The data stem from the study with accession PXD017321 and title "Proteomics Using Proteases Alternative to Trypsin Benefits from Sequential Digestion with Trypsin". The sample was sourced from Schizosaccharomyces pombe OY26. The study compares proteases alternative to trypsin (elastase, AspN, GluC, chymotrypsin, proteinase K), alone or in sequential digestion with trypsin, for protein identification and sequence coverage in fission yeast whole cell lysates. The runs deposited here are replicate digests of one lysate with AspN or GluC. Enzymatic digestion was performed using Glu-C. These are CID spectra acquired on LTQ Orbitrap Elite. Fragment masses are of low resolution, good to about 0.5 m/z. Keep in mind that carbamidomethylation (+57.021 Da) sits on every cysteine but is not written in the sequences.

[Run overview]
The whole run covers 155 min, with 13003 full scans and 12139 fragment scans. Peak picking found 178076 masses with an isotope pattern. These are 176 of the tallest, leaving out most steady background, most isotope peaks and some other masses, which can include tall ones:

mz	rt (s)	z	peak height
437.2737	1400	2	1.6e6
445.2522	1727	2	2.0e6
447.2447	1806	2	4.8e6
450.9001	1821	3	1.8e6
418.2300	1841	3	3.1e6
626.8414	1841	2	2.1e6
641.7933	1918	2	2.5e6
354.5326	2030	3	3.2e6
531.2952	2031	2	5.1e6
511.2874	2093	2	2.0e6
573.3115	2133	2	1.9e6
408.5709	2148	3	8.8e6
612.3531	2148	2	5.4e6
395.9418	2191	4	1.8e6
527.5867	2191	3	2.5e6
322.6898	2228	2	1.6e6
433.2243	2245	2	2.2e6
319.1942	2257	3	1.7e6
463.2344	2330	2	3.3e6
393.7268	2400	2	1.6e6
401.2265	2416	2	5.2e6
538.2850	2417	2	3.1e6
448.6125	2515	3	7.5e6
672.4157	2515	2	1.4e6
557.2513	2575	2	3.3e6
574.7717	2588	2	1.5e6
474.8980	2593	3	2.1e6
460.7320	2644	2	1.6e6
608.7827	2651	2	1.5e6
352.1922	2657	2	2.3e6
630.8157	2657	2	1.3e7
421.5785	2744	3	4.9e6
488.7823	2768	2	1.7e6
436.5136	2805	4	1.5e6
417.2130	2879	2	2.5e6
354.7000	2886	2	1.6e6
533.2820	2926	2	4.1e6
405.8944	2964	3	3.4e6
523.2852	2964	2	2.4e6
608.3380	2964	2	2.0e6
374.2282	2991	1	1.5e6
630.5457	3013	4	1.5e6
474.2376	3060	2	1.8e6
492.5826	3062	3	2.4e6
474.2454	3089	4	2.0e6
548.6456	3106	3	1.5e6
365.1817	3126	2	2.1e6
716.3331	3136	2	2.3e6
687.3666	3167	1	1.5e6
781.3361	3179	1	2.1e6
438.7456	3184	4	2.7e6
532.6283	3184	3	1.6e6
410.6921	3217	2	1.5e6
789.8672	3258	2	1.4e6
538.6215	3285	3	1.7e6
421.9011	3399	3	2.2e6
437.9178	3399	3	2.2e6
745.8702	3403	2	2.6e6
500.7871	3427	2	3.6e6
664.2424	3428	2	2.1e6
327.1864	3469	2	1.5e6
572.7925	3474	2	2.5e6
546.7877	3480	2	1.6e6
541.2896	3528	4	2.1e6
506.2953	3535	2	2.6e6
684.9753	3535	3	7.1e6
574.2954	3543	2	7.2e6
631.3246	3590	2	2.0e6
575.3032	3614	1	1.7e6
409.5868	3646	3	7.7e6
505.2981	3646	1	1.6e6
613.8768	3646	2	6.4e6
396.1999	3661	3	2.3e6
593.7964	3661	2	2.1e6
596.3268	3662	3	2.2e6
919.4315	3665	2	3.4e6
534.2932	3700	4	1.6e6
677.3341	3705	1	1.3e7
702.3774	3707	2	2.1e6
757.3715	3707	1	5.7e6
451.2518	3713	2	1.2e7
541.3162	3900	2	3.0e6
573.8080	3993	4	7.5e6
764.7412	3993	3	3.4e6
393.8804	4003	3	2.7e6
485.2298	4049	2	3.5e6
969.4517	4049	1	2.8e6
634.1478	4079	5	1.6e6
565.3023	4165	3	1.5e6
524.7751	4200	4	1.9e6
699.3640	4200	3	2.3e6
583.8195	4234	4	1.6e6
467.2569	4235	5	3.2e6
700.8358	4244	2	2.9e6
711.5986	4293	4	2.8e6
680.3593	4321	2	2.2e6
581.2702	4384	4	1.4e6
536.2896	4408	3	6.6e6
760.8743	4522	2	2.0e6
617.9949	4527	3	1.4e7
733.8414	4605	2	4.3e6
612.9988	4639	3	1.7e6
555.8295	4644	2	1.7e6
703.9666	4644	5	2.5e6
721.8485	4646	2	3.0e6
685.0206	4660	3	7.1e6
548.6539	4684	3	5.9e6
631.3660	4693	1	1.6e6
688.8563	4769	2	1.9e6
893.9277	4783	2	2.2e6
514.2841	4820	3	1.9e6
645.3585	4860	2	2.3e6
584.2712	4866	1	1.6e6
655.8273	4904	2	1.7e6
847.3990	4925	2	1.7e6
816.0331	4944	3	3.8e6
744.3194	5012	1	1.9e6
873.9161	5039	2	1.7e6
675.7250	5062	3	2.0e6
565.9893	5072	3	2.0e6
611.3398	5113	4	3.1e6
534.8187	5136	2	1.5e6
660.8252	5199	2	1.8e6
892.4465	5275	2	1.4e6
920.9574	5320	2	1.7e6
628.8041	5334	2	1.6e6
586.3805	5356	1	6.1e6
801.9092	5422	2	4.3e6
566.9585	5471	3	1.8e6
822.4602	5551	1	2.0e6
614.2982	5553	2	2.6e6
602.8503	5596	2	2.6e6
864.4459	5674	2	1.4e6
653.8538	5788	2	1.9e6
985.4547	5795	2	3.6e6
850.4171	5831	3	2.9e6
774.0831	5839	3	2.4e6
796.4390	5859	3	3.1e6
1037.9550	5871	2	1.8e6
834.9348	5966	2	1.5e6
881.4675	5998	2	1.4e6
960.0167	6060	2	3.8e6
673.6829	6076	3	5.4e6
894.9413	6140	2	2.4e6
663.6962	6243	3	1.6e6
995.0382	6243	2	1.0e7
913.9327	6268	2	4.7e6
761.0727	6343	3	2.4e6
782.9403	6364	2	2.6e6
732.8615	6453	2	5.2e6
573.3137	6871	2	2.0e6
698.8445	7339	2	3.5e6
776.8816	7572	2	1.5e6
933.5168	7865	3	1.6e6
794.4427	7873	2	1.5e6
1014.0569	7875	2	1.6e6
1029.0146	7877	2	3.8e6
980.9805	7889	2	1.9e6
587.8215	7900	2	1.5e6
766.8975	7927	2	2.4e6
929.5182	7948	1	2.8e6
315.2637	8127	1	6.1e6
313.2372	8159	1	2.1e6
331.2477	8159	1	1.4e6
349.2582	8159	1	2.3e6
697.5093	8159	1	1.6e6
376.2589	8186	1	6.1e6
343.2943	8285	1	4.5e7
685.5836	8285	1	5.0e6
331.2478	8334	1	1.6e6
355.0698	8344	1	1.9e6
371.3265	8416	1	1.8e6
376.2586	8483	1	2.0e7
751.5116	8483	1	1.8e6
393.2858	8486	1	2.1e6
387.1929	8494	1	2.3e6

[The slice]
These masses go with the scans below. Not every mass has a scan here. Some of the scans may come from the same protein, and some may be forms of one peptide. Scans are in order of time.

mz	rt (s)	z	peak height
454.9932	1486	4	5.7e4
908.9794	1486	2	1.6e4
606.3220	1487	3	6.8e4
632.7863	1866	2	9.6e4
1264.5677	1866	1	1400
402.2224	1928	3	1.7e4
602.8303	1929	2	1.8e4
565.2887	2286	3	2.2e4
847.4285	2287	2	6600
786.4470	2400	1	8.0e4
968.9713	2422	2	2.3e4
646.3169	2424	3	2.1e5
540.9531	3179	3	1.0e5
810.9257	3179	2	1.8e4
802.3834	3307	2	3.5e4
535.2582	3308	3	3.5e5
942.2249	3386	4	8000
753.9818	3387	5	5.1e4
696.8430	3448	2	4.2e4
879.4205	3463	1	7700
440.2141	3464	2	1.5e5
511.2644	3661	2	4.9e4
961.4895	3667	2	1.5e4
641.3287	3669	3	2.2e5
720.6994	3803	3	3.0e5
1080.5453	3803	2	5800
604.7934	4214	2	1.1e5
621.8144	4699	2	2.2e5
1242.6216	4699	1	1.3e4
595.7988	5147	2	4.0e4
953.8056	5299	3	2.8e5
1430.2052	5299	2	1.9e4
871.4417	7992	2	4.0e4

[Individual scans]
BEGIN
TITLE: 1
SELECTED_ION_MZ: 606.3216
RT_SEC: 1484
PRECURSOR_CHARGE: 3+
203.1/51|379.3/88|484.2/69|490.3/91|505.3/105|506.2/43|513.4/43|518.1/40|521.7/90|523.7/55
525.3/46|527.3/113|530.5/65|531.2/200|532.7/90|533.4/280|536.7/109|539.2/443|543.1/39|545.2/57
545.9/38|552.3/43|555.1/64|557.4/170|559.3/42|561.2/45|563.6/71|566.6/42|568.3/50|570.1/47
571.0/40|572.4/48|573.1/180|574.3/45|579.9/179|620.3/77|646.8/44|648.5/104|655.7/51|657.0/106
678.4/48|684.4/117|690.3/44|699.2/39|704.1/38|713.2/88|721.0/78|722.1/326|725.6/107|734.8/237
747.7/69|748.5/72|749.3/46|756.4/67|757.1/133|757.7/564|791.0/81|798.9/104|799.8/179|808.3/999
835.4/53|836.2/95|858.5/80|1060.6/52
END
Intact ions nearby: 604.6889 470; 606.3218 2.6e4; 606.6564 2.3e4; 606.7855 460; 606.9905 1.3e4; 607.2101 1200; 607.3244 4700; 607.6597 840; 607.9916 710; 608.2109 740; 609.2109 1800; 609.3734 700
Fragment ions: 808.3 is y15^2 | 757.7 is y14^2 | 539.2 is y15^3 | 722.1 is y13^2 | 531.2 is b10^2 | 557.4 is b16^3 | 527.3 is y10-H2O^2 | 536.7 is y10^2 | 657.0 is b12^2 | 505.3 is y5 | 798.9 is y15-H2O^2 | 379.3 is y7^2 | 791.0 is b15-H2O^2 | 858.5 is y16^2 | 721.0 is b13^2 | 620.3 is y6 | 756.4 is b14^2 | 1060.6 is b10 | 203.1 is b2 | 572.4 is b6-H2O | 678.4 is y12^2 | 506.2 is y5 13C
Call: TTTASKRVSKHDKASAE, probability 99%

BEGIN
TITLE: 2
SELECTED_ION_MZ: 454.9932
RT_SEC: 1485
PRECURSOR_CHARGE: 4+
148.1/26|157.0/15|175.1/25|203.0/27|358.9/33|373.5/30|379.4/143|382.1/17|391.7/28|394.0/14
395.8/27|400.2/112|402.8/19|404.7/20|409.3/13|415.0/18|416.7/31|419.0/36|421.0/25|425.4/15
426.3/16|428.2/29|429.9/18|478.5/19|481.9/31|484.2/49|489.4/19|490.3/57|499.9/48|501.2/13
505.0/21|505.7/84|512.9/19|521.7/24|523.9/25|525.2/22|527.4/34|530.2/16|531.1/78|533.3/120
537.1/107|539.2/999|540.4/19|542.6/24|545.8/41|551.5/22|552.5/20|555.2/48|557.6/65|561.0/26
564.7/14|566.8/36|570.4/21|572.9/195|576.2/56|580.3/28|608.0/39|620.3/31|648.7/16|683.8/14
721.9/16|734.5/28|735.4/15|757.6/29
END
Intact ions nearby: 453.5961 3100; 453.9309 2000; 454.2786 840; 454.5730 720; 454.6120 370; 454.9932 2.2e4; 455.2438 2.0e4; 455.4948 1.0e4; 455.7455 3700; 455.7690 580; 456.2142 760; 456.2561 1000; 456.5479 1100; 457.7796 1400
The same neutral mass as scan 1, at another charge and at about the same time. The peaks in common include scan 1's b10^2, y6, y7^2 and y15^3.
Fragment ions: 539.2 is y15^3 | 572.9 is y16^3 | 379.4 is y7^2 | 533.3 is y15-H2O^3 | 400.2 is b11^3 | 505.7 is y14^3 or y5 | 531.1 is b10^2 | 620.3 is y6
Call: TTTASKRVSKHDKASAE, probability 99%

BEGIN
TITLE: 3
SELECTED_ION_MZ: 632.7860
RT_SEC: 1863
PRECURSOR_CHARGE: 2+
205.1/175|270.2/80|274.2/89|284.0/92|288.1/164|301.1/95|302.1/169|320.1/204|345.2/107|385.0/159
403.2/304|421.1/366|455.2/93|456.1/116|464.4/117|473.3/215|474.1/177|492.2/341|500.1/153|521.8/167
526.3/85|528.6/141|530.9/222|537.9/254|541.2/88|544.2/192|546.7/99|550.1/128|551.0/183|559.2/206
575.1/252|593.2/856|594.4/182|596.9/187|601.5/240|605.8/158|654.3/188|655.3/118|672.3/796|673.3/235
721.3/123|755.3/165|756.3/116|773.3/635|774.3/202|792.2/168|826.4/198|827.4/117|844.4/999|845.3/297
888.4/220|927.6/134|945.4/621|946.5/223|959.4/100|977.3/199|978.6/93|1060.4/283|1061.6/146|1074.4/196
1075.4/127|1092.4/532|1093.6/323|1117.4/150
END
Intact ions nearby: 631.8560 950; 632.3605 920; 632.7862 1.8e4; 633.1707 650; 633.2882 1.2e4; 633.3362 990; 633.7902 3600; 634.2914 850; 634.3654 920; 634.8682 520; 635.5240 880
Fragment ions: 844.4 is b9 | 593.2 is y6 | 672.3 is b7 | 773.3 is b8 | 945.4 is b10 | 1092.4 is y11 | 421.1 is y4 | 492.2 is y5 | 1093.6 is y11 13C | 845.3 is b9 13C | 1060.4 is b11 | 575.1 is y6-H2O | 673.3 is b7 13C | 946.5 is b10 13C | 473.3 is b5 | 320.1 is y3 | 977.3 is y10 | 826.4 is b9-H2O | 1074.4 is y11-H2O | 544.2 is b6 | 654.3 is b7-H2O | 594.4 is y6 13C | 205.1 is y2 | 302.1 is y3-H2O | 792.2 is y8 | 755.3 is b8-H2O | 288.1 is b3 | 1117.4 is b12 | 1061.6 is b11 13C | 721.3 is y7 | 456.1 is b5-NH3 | 345.2 is b4 | 959.4 is y10-H2O | 546.7 is y11^2 | 455.2 is b5-H2O | 270.2 is b3-H2O
Call: TADGKAQTATDGE, probability 99%

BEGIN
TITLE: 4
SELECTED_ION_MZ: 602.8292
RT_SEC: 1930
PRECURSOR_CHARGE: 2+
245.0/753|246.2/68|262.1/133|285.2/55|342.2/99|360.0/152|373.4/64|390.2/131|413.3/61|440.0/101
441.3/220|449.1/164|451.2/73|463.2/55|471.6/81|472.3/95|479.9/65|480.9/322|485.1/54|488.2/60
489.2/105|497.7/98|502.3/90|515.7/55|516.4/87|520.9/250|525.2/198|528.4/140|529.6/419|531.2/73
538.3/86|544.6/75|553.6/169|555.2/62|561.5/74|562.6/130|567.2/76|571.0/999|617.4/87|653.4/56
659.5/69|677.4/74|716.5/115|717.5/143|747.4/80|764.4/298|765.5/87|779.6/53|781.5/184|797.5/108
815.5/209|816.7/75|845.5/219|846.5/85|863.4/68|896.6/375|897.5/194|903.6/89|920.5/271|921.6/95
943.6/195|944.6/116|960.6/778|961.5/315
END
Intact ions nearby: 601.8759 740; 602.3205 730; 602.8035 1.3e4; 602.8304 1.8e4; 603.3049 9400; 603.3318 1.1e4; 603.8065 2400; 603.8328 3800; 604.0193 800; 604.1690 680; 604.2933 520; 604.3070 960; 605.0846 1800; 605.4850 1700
Fragment ions: 529.6 is b11^2 | 764.4 is y7 | 920.5 is y9 | 441.3 is b5 | 845.5 is y8-H2O | 815.5 is b9 | 943.6 is b10 | 553.6 is y11^2 | 528.4 is b6 | 262.1 is y2 | 390.2 is y3 | 944.6 is b10 13C | 716.5 is b8 | 797.5 is b9-H2O | 489.2 is y4 | 342.2 is b4 | 472.3 is y4-NH3 or b10^2 | 921.6 is y9 13C | 765.5 is y7 13C | 846.5 is y8-H2O 13C | 747.4 is y7-NH3 | 816.7 is b9 13C | 677.4 is y6 | 659.5 is y6-H2O | 863.4 is y8 | 413.3 is a5 | 285.2 is b3
Call: VGKGVSSTVKNE, probability 99%

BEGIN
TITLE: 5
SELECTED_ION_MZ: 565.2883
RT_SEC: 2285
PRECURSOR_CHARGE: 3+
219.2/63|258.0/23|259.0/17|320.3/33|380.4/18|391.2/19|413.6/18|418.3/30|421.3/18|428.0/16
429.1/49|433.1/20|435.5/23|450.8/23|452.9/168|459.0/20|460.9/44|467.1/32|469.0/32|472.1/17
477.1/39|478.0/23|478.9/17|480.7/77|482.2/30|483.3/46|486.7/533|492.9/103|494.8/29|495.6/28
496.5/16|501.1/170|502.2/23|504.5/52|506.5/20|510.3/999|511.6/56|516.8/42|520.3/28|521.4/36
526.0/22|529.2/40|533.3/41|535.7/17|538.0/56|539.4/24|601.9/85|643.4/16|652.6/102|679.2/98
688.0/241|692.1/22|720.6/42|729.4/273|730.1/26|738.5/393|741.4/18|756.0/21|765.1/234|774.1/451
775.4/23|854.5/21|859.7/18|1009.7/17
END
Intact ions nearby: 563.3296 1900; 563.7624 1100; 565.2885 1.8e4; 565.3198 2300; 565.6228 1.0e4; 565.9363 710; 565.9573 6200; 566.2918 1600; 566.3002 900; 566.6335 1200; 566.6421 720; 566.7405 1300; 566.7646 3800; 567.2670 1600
Fragment ions: 774.1 is b18^2 | 738.5 is b17^2 | 729.4 is b17-H2O^2 | 688.0 is b16^2 | 765.1 is b18-H2O^2 | 492.9 is b17^3 | 652.6 is b15^2 | 679.2 is y15^2 or b16-H2O^2 | 601.9 is b14^2 | 219.2 is y2 | 538.0 is b12^2 | 320.3 is y3 | 418.3 is b9^2 | 539.4 is b6
Call: HAAGTTKPAPAAGATATAE, probability 99%

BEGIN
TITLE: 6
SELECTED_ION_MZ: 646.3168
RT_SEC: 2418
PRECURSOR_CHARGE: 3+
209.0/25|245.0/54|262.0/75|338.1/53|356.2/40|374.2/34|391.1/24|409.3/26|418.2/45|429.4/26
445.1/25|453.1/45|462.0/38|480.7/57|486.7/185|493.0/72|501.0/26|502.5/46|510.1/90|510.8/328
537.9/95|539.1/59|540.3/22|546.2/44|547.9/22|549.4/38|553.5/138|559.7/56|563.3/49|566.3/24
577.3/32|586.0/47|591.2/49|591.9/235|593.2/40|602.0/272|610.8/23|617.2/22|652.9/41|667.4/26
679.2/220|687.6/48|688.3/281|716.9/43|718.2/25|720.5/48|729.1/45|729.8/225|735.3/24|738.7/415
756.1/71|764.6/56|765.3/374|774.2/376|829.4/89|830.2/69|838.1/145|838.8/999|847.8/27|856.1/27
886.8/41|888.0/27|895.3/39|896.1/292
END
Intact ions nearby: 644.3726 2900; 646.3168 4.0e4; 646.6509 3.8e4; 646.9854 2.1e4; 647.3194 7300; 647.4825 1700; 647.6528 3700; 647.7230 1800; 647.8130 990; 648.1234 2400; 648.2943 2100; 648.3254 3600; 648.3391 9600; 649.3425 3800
Compared with scan 5, this peptide measures about 243.09 Da heavier. Recurring here: scan 5's b12^2, b14^2, b16^2, b17^2 and b18^2. Moved by the same mass: that scan's y2 to 462.0 (y4 here), y3 to 563.3 (y5 here).
Fragment ions: 838.8 is b19^2 | 738.7 is b17^2 | 774.2 is b18^2 | 765.3 is b18-H2O^2 or b18-NH3^2 | 688.3 is b16^2 | 602.0 is b14^2 | 729.8 is b17-NH3^2 or b17-H2O^2 | 679.2 is b16-H2O^2 or b16-NH3^2 | 537.9 is b12^2 | 829.4 is y18^2 or b19-H2O^2 | 563.3 is y5 | 462.0 is y4 | 667.4 is b7 | 209.0 is b2 | 391.1 is y3 | 735.3 is y7
Call: HAAGTTKPAPAAGATATAENE, probability 99%

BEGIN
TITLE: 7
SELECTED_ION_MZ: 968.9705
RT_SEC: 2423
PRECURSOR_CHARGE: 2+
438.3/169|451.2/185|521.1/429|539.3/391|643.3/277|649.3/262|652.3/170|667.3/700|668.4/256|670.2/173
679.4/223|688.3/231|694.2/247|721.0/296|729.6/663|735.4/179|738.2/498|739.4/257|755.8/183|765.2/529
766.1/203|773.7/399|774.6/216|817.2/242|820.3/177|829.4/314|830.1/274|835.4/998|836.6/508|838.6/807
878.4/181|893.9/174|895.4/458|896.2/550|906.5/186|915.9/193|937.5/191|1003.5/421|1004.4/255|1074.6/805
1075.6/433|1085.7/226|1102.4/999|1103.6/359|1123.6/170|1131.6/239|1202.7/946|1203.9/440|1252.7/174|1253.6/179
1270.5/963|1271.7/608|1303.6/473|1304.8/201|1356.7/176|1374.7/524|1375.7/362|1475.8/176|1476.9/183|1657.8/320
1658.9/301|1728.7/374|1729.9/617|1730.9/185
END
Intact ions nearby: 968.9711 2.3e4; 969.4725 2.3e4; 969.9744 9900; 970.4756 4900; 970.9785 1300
Same neutral mass as scan 6, in a different charge state and at about the same time. Shared peaks include scan 6's b7, b19^2 and y7.
Fragment ions: 1102.4 is y12 | 835.4 is b9 | 1270.5 is y14 | 1202.7 is b14 | 838.6 is b19^2 | 1074.6 is b12 | 667.3 is b7 | 1271.7 is y14 13C | 1374.7 is b16 | 1303.6 is b15 | 895.4 is b20^2 | 1075.6 is b12 13C | 1003.5 is b11 | 539.3 is b6 | 1728.7 is y19 | 1375.7 is b16 13C | 1103.6 is y12 13C | 1657.8 is y18 | 829.4 is y18^2 | 1658.9 is y18 13C | 649.3 is b7-H2O | 668.4 is b7 13C | 1004.4 is b11 13C | 1131.6 is b13 | 1304.8 is b15 13C | 1476.9 is b17 13C | 735.4 is y7 | 1253.6 is y14-NH3 | 1475.8 is b17 | 1356.7 is b16-H2O | 652.3 is b15^2 | 438.3 is b5
Call: HAAGTTKPAPAAGATATAENE, probability 99%

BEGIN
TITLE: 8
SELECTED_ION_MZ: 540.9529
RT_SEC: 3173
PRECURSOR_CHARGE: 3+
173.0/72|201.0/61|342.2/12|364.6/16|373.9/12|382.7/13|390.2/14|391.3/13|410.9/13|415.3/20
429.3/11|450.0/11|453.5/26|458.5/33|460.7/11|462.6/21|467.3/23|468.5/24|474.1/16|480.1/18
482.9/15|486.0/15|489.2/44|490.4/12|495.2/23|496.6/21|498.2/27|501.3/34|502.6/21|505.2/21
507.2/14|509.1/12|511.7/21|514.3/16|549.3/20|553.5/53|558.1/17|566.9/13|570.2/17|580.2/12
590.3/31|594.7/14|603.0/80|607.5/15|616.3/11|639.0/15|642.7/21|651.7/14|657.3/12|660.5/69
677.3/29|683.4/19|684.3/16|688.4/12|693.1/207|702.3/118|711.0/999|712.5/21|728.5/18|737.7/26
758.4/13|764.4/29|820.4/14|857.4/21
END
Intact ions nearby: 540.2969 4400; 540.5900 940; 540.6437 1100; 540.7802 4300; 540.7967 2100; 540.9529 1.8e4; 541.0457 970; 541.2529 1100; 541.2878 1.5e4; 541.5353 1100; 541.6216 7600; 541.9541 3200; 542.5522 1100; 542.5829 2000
Relative to scan 4, this peptide measures about 416.19 Da heavier. Recurring here: that scan's y4, y6, y7 and y11^2. Moved by the same mass: scan 4's b5 to 857.4 (b9 here).
Fragment ions: 711.0 is y14^2 | 702.3 is y14-NH3^2 or y14-H2O^2 | 603.0 is y12^2 | 173.0 is a2 | 660.5 is y13^2 | 201.0 is b2 | 553.5 is y11^2 | 489.2 is y4 | 590.3 is y5 | 677.3 is y6 | 764.4 is y7 | 498.2 is b5-H2O | 857.4 is b9 | 490.4 is y4 13C
Call: TVTDVGKGVSSTVKNE, probability 99%

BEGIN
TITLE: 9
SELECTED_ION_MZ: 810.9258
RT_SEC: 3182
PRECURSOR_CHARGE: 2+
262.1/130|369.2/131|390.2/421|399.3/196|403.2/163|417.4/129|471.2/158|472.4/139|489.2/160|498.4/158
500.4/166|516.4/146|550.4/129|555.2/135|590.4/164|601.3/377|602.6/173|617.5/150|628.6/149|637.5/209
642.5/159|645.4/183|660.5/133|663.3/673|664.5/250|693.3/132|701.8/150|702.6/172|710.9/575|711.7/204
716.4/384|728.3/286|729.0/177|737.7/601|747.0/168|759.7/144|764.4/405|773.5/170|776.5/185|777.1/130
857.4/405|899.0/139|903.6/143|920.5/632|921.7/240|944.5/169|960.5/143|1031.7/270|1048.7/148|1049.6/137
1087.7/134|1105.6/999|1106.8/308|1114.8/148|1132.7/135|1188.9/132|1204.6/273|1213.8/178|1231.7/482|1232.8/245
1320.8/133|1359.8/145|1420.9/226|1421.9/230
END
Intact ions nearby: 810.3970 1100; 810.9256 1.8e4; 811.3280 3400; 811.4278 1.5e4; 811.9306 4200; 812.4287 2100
Same neutral mass as scan 8, at another charge and at about the same time. The peaks in common include scan 8's b9, y4, y5, y7, y13^2 and y14^2.
Fragment ions: 1105.6 is y11 | 920.5 is y9 | 737.7 is b15^2 | 710.9 is y14^2 | 1231.7 is b13 | 390.2 is y3 | 764.4 is y7 | 857.4 is b9 | 1106.8 is y11 13C | 1204.6 is y12 | 1232.8 is b13 13C | 1421.9 is y14 13C | 1420.9 is y14 | 1213.8 is b13-H2O | 944.5 is b10 | 590.4 is y5 | 489.2 is y4 | 1048.7 is y10 | 516.4 is b5 | 1359.8 is b14 | 555.2 is b6-H2O | 1132.7 is b12 | 660.5 is y13^2 | 262.1 is y2
Call: TVTDVGKGVSSTVKNE, probability 99%

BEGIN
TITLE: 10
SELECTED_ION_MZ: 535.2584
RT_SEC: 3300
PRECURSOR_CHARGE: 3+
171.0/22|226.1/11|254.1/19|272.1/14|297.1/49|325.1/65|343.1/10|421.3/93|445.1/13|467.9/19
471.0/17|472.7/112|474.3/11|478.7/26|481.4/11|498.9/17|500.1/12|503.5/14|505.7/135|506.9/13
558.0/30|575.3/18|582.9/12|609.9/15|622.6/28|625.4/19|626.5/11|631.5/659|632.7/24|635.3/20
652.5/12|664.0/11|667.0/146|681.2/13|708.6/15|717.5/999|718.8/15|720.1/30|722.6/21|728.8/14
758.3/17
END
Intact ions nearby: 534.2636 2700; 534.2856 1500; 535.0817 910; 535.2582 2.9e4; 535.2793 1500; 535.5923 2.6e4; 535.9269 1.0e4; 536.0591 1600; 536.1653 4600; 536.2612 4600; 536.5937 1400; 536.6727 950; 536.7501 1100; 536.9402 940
Fragment ions: 717.5 is y13^2 | 631.5 is y11^2 | 667.0 is y12^2 | 505.7 is y14-H2O^3 | 472.7 is y13-H2O^3 | 421.3 is y11^3 | 325.1 is b4-H2O | 720.1 is b14-H2O^2 | 478.7 is y13^3 | 171.0 is b2
Call: AVTAPTETAHDFSKE, probability 99%

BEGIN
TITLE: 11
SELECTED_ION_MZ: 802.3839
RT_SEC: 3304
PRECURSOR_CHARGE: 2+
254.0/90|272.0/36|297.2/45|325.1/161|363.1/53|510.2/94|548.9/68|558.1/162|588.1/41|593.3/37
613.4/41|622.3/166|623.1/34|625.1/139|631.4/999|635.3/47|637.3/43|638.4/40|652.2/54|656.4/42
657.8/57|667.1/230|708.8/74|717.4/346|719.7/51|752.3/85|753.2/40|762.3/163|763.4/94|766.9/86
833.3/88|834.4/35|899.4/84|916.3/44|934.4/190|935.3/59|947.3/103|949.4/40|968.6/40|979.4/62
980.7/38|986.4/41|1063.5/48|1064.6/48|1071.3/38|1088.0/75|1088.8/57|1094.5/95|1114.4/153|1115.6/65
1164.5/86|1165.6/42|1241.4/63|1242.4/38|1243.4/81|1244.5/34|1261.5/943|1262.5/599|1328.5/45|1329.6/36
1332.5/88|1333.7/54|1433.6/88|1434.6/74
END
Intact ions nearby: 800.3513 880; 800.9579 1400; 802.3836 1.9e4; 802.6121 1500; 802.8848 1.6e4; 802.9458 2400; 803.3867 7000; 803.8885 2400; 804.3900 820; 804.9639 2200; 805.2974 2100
Same neutral mass as scan 10, at another charge and at about the same time. Recurring here: that scan's y11^2, y12^2 and y13^2.
Fragment ions: 631.4 is y11^2 | 1261.5 is y11 | 1262.5 is y11 13C | 717.4 is y13^2 | 667.1 is y12^2 | 934.4 is y8 | 622.3 is y11-H2O^2 | 762.3 is y6 | 325.1 is b4-H2O | 625.1 is y5 | 1094.5 is b11 | 763.4 is y6 13C | 510.2 is y4 | 254.0 is b3-H2O | 1332.5 is y12 | 833.3 is y7 | 1433.6 is y13 | 766.9 is y14^2 | 1164.5 is y10 | 1243.4 is y11-H2O | 1434.6 is y13 13C | 1241.4 is b12 | 979.4 is b10 | 935.3 is y8 13C | 1333.7 is y12 13C | 652.2 is b7-H2O | 363.1 is y3 | 1063.5 is y9 | 1328.5 is b13 | 916.3 is y8-H2O | 1165.6 is y10 13C | 1242.4 is b12 13C | 1329.6 is b13 13C | 272.0 is b3 | 834.4 is y7 13C
Call: AVTAPTETAHDFSKE, probability 99%

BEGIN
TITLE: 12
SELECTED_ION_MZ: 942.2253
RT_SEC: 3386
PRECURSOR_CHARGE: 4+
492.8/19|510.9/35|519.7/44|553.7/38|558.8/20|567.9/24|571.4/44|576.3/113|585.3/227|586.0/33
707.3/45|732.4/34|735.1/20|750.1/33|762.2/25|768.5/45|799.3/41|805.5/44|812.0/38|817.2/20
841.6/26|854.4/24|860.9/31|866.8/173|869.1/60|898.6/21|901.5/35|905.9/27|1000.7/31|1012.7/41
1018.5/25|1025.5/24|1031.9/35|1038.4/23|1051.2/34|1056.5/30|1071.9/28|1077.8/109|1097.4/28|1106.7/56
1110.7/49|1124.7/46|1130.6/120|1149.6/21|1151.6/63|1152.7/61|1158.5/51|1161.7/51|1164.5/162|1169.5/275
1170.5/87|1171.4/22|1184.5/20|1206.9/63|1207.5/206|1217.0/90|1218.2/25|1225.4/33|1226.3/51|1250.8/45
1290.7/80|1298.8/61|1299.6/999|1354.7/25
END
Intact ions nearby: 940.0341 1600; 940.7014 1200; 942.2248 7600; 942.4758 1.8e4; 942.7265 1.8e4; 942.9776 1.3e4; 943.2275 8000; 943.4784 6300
Fragment ions: 1299.6 is y27^2 | 1169.5 is b13 | 585.3 is b13^2 | 1207.5 is y25^2 | 866.8 is y27^3 | 576.3 is b13-H2O^2 | 1077.8 is b35^3 or y22-H2O^2 | 1170.5 is b13 13C | 1151.6 is b13-H2O | 1250.8 is y26^2 | 732.4 is y7 | 1051.2 is y21^2 | 1000.7 is y20^2 | 1056.5 is b12 | 1354.7 is b30^2 | 854.4 is b10
Call: SKHAAGSGSATTIPSPGSATTKPTPGSATTKPTPVSATEE, probability 90%

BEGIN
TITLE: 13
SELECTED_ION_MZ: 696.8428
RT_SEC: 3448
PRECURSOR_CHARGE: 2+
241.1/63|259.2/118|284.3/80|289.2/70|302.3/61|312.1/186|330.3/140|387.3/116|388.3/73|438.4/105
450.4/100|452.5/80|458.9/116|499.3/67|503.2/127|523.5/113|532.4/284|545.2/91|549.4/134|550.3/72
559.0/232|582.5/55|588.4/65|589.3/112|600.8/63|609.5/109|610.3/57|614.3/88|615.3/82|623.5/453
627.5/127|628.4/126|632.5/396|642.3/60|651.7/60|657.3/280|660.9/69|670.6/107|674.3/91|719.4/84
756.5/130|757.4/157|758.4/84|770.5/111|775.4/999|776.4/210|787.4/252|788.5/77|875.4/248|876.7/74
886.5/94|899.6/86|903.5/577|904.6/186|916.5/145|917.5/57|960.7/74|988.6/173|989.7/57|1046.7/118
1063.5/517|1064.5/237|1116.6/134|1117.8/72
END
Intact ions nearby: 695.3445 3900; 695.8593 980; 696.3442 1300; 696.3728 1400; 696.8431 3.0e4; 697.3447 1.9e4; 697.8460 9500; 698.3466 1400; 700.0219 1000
Fragment ions: 775.4 is y6 | 903.5 is y7 | 1063.5 is y8 | 623.5 is b10^2 or y10-H2O^2 | 632.5 is y10^2 | 532.4 is y8^2 | 657.3 is y5-NH3 | 875.4 is b7 | 1064.5 is y8 13C | 559.0 is b9^2 | 776.4 is y6 13C | 312.1 is b3-H2O | 904.6 is y7 13C | 988.6 is b8 | 757.4 is y6-H2O | 330.3 is b3 | 1116.6 is b9 | 259.2 is y2-H2O | 438.4 is b7^2 | 886.5 is y7-NH3 | 674.3 is y5 | 719.4 is b6 | 452.5 is y7^2 | 1117.8 is b9 13C | 302.3 is a3 | 989.7 is b8 13C
Call: (ac)-SSLCKTRLQEE, probability 99%

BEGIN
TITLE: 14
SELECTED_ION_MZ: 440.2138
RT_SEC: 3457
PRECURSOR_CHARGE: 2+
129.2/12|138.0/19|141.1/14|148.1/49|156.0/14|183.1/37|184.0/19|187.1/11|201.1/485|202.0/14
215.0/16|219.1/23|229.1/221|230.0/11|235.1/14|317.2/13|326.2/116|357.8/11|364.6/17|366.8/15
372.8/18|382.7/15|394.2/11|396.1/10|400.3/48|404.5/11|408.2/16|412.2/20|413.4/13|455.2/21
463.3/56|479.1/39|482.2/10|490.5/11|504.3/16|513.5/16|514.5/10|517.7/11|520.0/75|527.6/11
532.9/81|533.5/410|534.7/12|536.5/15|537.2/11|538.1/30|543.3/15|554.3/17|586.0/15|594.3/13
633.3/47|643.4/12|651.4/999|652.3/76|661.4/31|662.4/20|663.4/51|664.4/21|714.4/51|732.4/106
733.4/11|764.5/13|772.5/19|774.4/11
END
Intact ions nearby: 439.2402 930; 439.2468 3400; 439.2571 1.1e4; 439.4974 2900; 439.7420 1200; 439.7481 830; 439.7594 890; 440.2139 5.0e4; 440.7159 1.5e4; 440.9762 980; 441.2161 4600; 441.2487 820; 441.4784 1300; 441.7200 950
Fragment ions: 651.4 is y6 | 201.1 is a2 | 229.1 is b2 | 326.2 is b3 | 732.4 is b7 | 652.3 is y6 13C | 463.3 is b4 | 714.4 is b7-H2O | 148.1 is y1 | 661.4 is b6 | 219.1 is y2 | 733.4 is b7 13C
Call: DLPHPTAE, probability 99%

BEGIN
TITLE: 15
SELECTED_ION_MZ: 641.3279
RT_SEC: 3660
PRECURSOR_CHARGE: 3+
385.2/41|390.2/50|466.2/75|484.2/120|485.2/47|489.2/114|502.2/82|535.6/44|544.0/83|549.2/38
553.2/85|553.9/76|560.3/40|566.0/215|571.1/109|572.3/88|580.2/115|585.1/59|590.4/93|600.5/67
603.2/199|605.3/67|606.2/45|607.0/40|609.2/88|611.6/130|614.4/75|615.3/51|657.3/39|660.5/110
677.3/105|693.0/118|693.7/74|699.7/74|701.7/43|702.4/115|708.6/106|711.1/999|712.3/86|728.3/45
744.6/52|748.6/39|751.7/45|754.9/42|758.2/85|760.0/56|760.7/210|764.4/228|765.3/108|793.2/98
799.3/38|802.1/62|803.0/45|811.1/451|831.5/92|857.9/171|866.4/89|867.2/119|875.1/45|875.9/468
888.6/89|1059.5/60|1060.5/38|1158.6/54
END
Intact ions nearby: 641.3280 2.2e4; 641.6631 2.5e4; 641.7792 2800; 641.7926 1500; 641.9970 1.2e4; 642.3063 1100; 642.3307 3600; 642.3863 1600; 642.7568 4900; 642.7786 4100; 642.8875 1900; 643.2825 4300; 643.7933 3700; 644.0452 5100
Compared with scan 9, the neutral mass is about 301.12 Da heavier. Recurring here: that scan's y3, y4, y7, y13^2 and y14^2. Moved by the same mass: that scan's b9 to 1158.6 (b12 here).
Fragment ions: 711.1 is y14^2 | 875.9 is y17^2 | 811.1 is y16^2 | 764.4 is y7 | 760.7 is y15^2 | 603.2 is b6 or y12^2 | 484.2 is b5-H2O | 580.2 is b12^2 | 489.2 is y4 | 660.5 is y13^2 | 765.3 is y7 13C | 677.3 is y6 | 866.4 is y17-H2O^2 | 553.2 is y11^2 | 502.2 is b5 | 1059.5 is b11 | 585.1 is b6-H2O | 1158.6 is b12 | 390.2 is y3 | 485.2 is b5-H2O 13C | 385.2 is b4-H2O | 799.3 is b8-H2O | 1060.5 is b11 13C
Call: ATETVTDVGKGVSSTVKNE, probability 99%

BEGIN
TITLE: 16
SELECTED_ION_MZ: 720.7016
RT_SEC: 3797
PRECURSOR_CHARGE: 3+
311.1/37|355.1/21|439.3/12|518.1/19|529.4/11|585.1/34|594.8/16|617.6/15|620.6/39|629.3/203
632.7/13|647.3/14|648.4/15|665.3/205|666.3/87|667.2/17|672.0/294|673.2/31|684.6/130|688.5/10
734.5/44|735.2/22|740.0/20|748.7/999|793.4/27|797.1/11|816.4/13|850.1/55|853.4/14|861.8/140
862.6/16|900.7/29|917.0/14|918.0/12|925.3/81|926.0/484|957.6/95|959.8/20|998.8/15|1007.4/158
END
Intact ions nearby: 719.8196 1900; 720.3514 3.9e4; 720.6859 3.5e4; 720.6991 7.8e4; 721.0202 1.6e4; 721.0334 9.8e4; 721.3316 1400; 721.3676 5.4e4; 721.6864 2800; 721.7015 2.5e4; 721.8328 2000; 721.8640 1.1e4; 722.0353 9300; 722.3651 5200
Fragment ions: 748.7 is b13^2 | 926.0 is b16^2 | 672.0 is b17^3 | 665.3 is y5 | 1007.4 is b17^2 | 861.8 is b15^2 | 684.6 is b12^2 | 666.3 is y5 13C | 620.6 is b11^2 | 311.1 is y2 | 585.1 is b10^2 | 793.4 is y6
Call: IARFAEQPVRAQQPEQYE, probability 99%

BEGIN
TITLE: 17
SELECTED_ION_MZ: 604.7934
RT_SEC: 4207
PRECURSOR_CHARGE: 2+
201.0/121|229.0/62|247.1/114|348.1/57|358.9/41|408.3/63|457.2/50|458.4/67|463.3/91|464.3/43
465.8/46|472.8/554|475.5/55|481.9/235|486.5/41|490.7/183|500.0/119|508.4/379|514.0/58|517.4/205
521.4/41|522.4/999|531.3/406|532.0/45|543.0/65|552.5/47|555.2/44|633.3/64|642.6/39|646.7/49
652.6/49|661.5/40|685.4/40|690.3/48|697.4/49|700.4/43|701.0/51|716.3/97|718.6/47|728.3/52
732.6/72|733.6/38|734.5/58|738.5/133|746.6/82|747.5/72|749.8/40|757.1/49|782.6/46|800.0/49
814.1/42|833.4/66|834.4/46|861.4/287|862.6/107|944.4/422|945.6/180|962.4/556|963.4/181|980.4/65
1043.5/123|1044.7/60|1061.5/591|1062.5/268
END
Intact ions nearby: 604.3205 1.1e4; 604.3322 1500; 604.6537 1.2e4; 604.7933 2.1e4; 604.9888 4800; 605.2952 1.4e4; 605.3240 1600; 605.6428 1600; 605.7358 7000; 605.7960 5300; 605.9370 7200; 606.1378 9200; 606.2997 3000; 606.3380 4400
Compared with scan 14, the neutral mass is about 329.16 Da heavier. Shared peaks include that scan's b4 and b6. Shifted by that mass: scan 14's b7 to 1061.5 (b10 here), y6 to 980.4 (y9 here).
Fragment ions: 1061.5 is b10 | 962.4 is b9 | 944.4 is b9-H2O | 531.3 is b10^2 | 861.4 is b8 | 1062.5 is b10 13C | 481.9 is b9^2 or y9-H2O^2 | 490.7 is y9^2 | 963.4 is b9 13C | 945.6 is b9-H2O 13C | 1043.5 is b10-H2O | 201.0 is a2 | 247.1 is y2 | 463.3 is b4 | 746.6 is y7 | 833.4 is a8 | 980.4 is y9 | 633.3 is a6 | 1044.7 is b10-H2O 13C | 348.1 is y3 | 728.3 is y7-H2O | 661.5 is b6
Call: DLPHPTAETVE, probability 99%

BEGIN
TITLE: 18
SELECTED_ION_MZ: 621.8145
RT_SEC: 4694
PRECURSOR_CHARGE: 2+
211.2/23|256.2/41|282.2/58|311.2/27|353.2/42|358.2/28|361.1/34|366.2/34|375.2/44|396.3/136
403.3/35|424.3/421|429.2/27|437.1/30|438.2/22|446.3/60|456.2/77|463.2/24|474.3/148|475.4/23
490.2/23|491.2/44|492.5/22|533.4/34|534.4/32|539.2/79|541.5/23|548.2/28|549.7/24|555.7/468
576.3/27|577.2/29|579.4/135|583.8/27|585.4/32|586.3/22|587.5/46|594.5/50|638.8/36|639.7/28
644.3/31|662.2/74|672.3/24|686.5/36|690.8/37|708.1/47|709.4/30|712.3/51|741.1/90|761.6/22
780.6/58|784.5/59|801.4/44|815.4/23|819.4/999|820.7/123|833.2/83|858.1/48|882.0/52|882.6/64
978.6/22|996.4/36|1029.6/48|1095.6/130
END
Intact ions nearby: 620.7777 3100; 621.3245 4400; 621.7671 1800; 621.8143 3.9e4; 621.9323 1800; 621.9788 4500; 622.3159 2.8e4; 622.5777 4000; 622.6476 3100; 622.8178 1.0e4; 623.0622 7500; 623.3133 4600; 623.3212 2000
Fragment ions: 819.4 is y8 | 424.3 is b5 | 396.3 is a5 | 1095.6 is b12 | 1029.6 is y10 | 801.4 is y8-H2O | 996.4 is b11 | 709.4 is b8 | 311.2 is b4 | 463.2 is y4 | 978.6 is b11-H2O
Call: AAAPIPTSADTVE, probability 99%

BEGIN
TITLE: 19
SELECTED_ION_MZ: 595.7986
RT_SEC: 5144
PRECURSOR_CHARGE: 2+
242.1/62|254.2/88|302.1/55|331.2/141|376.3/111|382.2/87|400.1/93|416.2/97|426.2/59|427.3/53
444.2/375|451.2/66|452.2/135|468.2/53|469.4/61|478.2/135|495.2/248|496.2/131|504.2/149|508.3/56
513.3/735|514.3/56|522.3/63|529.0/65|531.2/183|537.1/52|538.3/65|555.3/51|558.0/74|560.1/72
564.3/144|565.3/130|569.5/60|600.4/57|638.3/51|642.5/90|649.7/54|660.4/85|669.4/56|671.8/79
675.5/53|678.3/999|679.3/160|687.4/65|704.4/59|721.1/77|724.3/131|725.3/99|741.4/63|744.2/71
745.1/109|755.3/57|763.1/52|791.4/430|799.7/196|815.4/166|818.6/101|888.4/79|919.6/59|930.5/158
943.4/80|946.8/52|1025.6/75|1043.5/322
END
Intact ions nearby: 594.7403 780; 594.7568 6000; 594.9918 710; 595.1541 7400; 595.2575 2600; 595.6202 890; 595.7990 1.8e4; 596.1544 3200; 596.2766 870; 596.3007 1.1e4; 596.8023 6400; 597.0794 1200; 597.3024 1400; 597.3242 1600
Fragment ions: 678.3 is y6 | 513.3 is b5 | 791.4 is y7 | 1043.5 is b10 | 495.2 is b5-H2O | 815.4 is b8 | 679.3 is y6 13C | 930.5 is b9 | 504.2 is y4 | 376.3 is y3 | 400.1 is b4 | 254.2 is b3-H2O | 382.2 is b4-H2O | 1025.6 is b10-H2O | 687.4 is b7 | 919.6 is y8 | 600.4 is b6 | 514.3 is b5 13C | 669.4 is b7-H2O
Call: GTLQLSSQDLE, probability 99%

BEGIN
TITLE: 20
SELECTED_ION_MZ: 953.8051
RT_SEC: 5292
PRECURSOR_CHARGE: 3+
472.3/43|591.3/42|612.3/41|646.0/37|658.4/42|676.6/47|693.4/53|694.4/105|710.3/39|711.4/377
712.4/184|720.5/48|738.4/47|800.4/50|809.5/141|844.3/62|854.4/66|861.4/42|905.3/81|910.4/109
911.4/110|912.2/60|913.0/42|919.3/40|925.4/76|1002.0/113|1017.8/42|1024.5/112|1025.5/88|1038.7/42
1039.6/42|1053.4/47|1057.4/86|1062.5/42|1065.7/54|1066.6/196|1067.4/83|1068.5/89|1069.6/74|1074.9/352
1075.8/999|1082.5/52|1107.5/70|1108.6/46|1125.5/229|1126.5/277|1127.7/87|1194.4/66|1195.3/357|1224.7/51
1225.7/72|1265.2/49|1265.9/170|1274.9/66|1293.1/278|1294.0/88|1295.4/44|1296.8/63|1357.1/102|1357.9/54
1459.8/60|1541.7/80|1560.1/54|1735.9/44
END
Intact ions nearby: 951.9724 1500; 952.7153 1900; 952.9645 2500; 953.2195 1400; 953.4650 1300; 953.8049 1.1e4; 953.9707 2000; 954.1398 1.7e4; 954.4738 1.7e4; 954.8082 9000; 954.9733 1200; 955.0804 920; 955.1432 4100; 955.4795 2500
Fragment ions: 711.4 is b7 | 1074.9 is y21^2 | 1293.1 is b26^2 | 1126.5 is b23^2 | 1125.5 is y11 or b11 | 712.4 is b7 13C | 809.5 is y7 or b16-H2O^2 | 911.4 is y18^2 | 910.4 is y8 | 694.4 is b7-NH3 | 1357.1 is b27^2 | 1068.5 is y10 | 1069.6 is y10 13C | 1225.7 is y24^2 | 693.4 is b7-H2O | 1224.7 is y12 | 1265.2 is y25-H2O^2 | 738.4 is y6 | 472.3 is y4 | 591.3 is y5-H2O
Call: VNVPSTIPTESENPVAVGGTTAEHPVQE, probability 90%

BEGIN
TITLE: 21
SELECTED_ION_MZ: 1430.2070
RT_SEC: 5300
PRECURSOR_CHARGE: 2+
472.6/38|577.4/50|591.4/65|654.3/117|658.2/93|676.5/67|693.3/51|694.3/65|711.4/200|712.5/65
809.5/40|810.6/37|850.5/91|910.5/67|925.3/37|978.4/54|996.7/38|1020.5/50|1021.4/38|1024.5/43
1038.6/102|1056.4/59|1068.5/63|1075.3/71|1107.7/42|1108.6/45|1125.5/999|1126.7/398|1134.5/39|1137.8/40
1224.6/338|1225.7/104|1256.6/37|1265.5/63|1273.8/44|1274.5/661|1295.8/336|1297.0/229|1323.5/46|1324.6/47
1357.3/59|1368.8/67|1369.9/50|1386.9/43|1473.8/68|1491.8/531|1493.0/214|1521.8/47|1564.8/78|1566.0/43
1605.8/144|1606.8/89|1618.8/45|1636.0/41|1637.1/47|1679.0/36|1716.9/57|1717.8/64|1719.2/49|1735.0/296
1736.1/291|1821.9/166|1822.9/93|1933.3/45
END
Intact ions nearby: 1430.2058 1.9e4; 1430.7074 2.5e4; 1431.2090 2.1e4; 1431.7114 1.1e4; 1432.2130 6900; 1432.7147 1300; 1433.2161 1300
The same neutral mass as scan 20, in a different charge state and at about the same time. The peaks in common include scan 20's b7, y8, y10 and y12.
Fragment ions: 1125.5 is y11 | 1274.5 is y25^2 | 1491.8 is y15 | 1126.7 is y11 13C | 1224.6 is y12 | 1295.8 is y13 | 1735.0 is b17 or y17 | 711.4 is b7 | 1821.9 is y18 | 1605.8 is y16 | 1225.7 is y12 13C | 1038.6 is b10 | 1822.9 is y18 13C | 1606.8 is y16 13C | 1564.8 is b15 | 1473.8 is y15-H2O | 910.5 is y8 | 1368.8 is b13 | 591.4 is y5-H2O | 712.5 is b7 13C | 1068.5 is y10 | 693.3 is b7-H2O | 1020.5 is b10-H2O | 1369.9 is b13 13C | 1637.1 is b16 13C | 1618.8 is b16-NH3 | 1566.0 is b15 13C | 1107.7 is b11-H2O | 1636.0 is b16 | 809.5 is y7 | 1021.4 is b10-H2O 13C
Call: VNVPSTIPTESENPVAVGGTTAEHPVQE, probability 99%

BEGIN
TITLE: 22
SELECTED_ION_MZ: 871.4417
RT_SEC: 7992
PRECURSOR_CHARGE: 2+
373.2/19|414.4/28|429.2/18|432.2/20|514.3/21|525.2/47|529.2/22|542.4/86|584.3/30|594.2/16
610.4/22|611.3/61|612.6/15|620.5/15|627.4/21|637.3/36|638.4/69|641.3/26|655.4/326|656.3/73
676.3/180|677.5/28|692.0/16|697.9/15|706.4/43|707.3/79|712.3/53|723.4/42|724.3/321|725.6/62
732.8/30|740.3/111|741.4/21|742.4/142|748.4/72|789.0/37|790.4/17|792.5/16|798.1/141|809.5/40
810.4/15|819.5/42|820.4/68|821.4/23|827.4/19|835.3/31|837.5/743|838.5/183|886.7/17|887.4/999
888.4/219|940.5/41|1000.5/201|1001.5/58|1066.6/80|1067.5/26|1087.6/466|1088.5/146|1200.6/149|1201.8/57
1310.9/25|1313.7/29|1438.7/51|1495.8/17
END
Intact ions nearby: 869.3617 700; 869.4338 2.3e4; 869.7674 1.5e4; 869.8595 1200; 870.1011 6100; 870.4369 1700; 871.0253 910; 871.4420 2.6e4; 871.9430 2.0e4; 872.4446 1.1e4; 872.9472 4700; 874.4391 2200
Fragment ions: none
Call: unknown

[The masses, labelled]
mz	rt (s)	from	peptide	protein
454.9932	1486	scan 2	TTTASKRVSKHDKASAE	SPAC8C9.04
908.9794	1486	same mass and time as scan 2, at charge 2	TTTASKRVSKHDKASAE	SPAC8C9.04
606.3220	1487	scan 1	TTTASKRVSKHDKASAE	SPAC8C9.04
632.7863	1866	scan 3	TADGKAQTATDGE	SPAC8C9.04
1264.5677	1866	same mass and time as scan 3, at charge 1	TADGKAQTATDGE	SPAC8C9.04
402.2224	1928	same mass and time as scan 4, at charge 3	VGKGVSSTVKNE	SPAC8C9.04
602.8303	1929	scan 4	VGKGVSSTVKNE	SPAC8C9.04
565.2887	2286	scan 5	HAAGTTKPAPAAGATATAE	SPAC8C9.04
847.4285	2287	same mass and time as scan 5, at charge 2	HAAGTTKPAPAAGATATAE	SPAC8C9.04
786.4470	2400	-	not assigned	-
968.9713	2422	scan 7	HAAGTTKPAPAAGATATAENE	SPAC8C9.04
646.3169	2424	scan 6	HAAGTTKPAPAAGATATAENE	SPAC8C9.04
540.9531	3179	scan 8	TVTDVGKGVSSTVKNE	SPAC8C9.04
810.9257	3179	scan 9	TVTDVGKGVSSTVKNE	SPAC8C9.04
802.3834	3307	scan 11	AVTAPTETAHDFSKE	SPAC8C9.04
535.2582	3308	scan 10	AVTAPTETAHDFSKE	SPAC8C9.04
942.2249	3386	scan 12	SKHAAGSGSATTIPSPGSATTKPTPGSATTKPTPVSATEE	SPAC8C9.04
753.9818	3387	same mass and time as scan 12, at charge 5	SKHAAGSGSATTIPSPGSATTKPTPGSATTKPTPVSATEE	SPAC8C9.04
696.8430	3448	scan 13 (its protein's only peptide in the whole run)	(ac)-SSLCKTRLQEE	hus5 (rests on one peptide)
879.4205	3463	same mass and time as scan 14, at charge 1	DLPHPTAE	SPAC8C9.04
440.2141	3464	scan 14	DLPHPTAE	SPAC8C9.04
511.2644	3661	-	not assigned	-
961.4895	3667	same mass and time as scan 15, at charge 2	ATETVTDVGKGVSSTVKNE	SPAC8C9.04
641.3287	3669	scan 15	ATETVTDVGKGVSSTVKNE	SPAC8C9.04
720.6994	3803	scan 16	IARFAEQPVRAQQPEQYE	SPAC8C9.04
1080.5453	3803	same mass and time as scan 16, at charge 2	IARFAEQPVRAQQPEQYE	SPAC8C9.04
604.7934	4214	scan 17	DLPHPTAETVE	SPAC8C9.04
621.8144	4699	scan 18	AAAPIPTSADTVE	SPAC8C9.04
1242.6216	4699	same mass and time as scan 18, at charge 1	AAAPIPTSADTVE	SPAC8C9.04
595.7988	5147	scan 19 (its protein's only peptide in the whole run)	GTLQLSSQDLE	SPCC553.06 (rests on one peptide)
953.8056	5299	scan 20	VNVPSTIPTESENPVAVGGTTAEHPVQE	SPAC8C9.04
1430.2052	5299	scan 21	VNVPSTIPTESENPVAVGGTTAEHPVQE	SPAC8C9.04
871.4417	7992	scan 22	not assigned	-

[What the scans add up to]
- Scans 1, 2, 3, 4, 5, 6, 7, 8, 9, 10, 11, 12, 14, 15, 16, 17, 18, 20 and 21: 14 peptides of Meiotically up-regulated protein C8C9.04 (SPAC8C9.04, O14273). These scans cover residues 367-395, 402-480 and 541-627 of its 647 residues.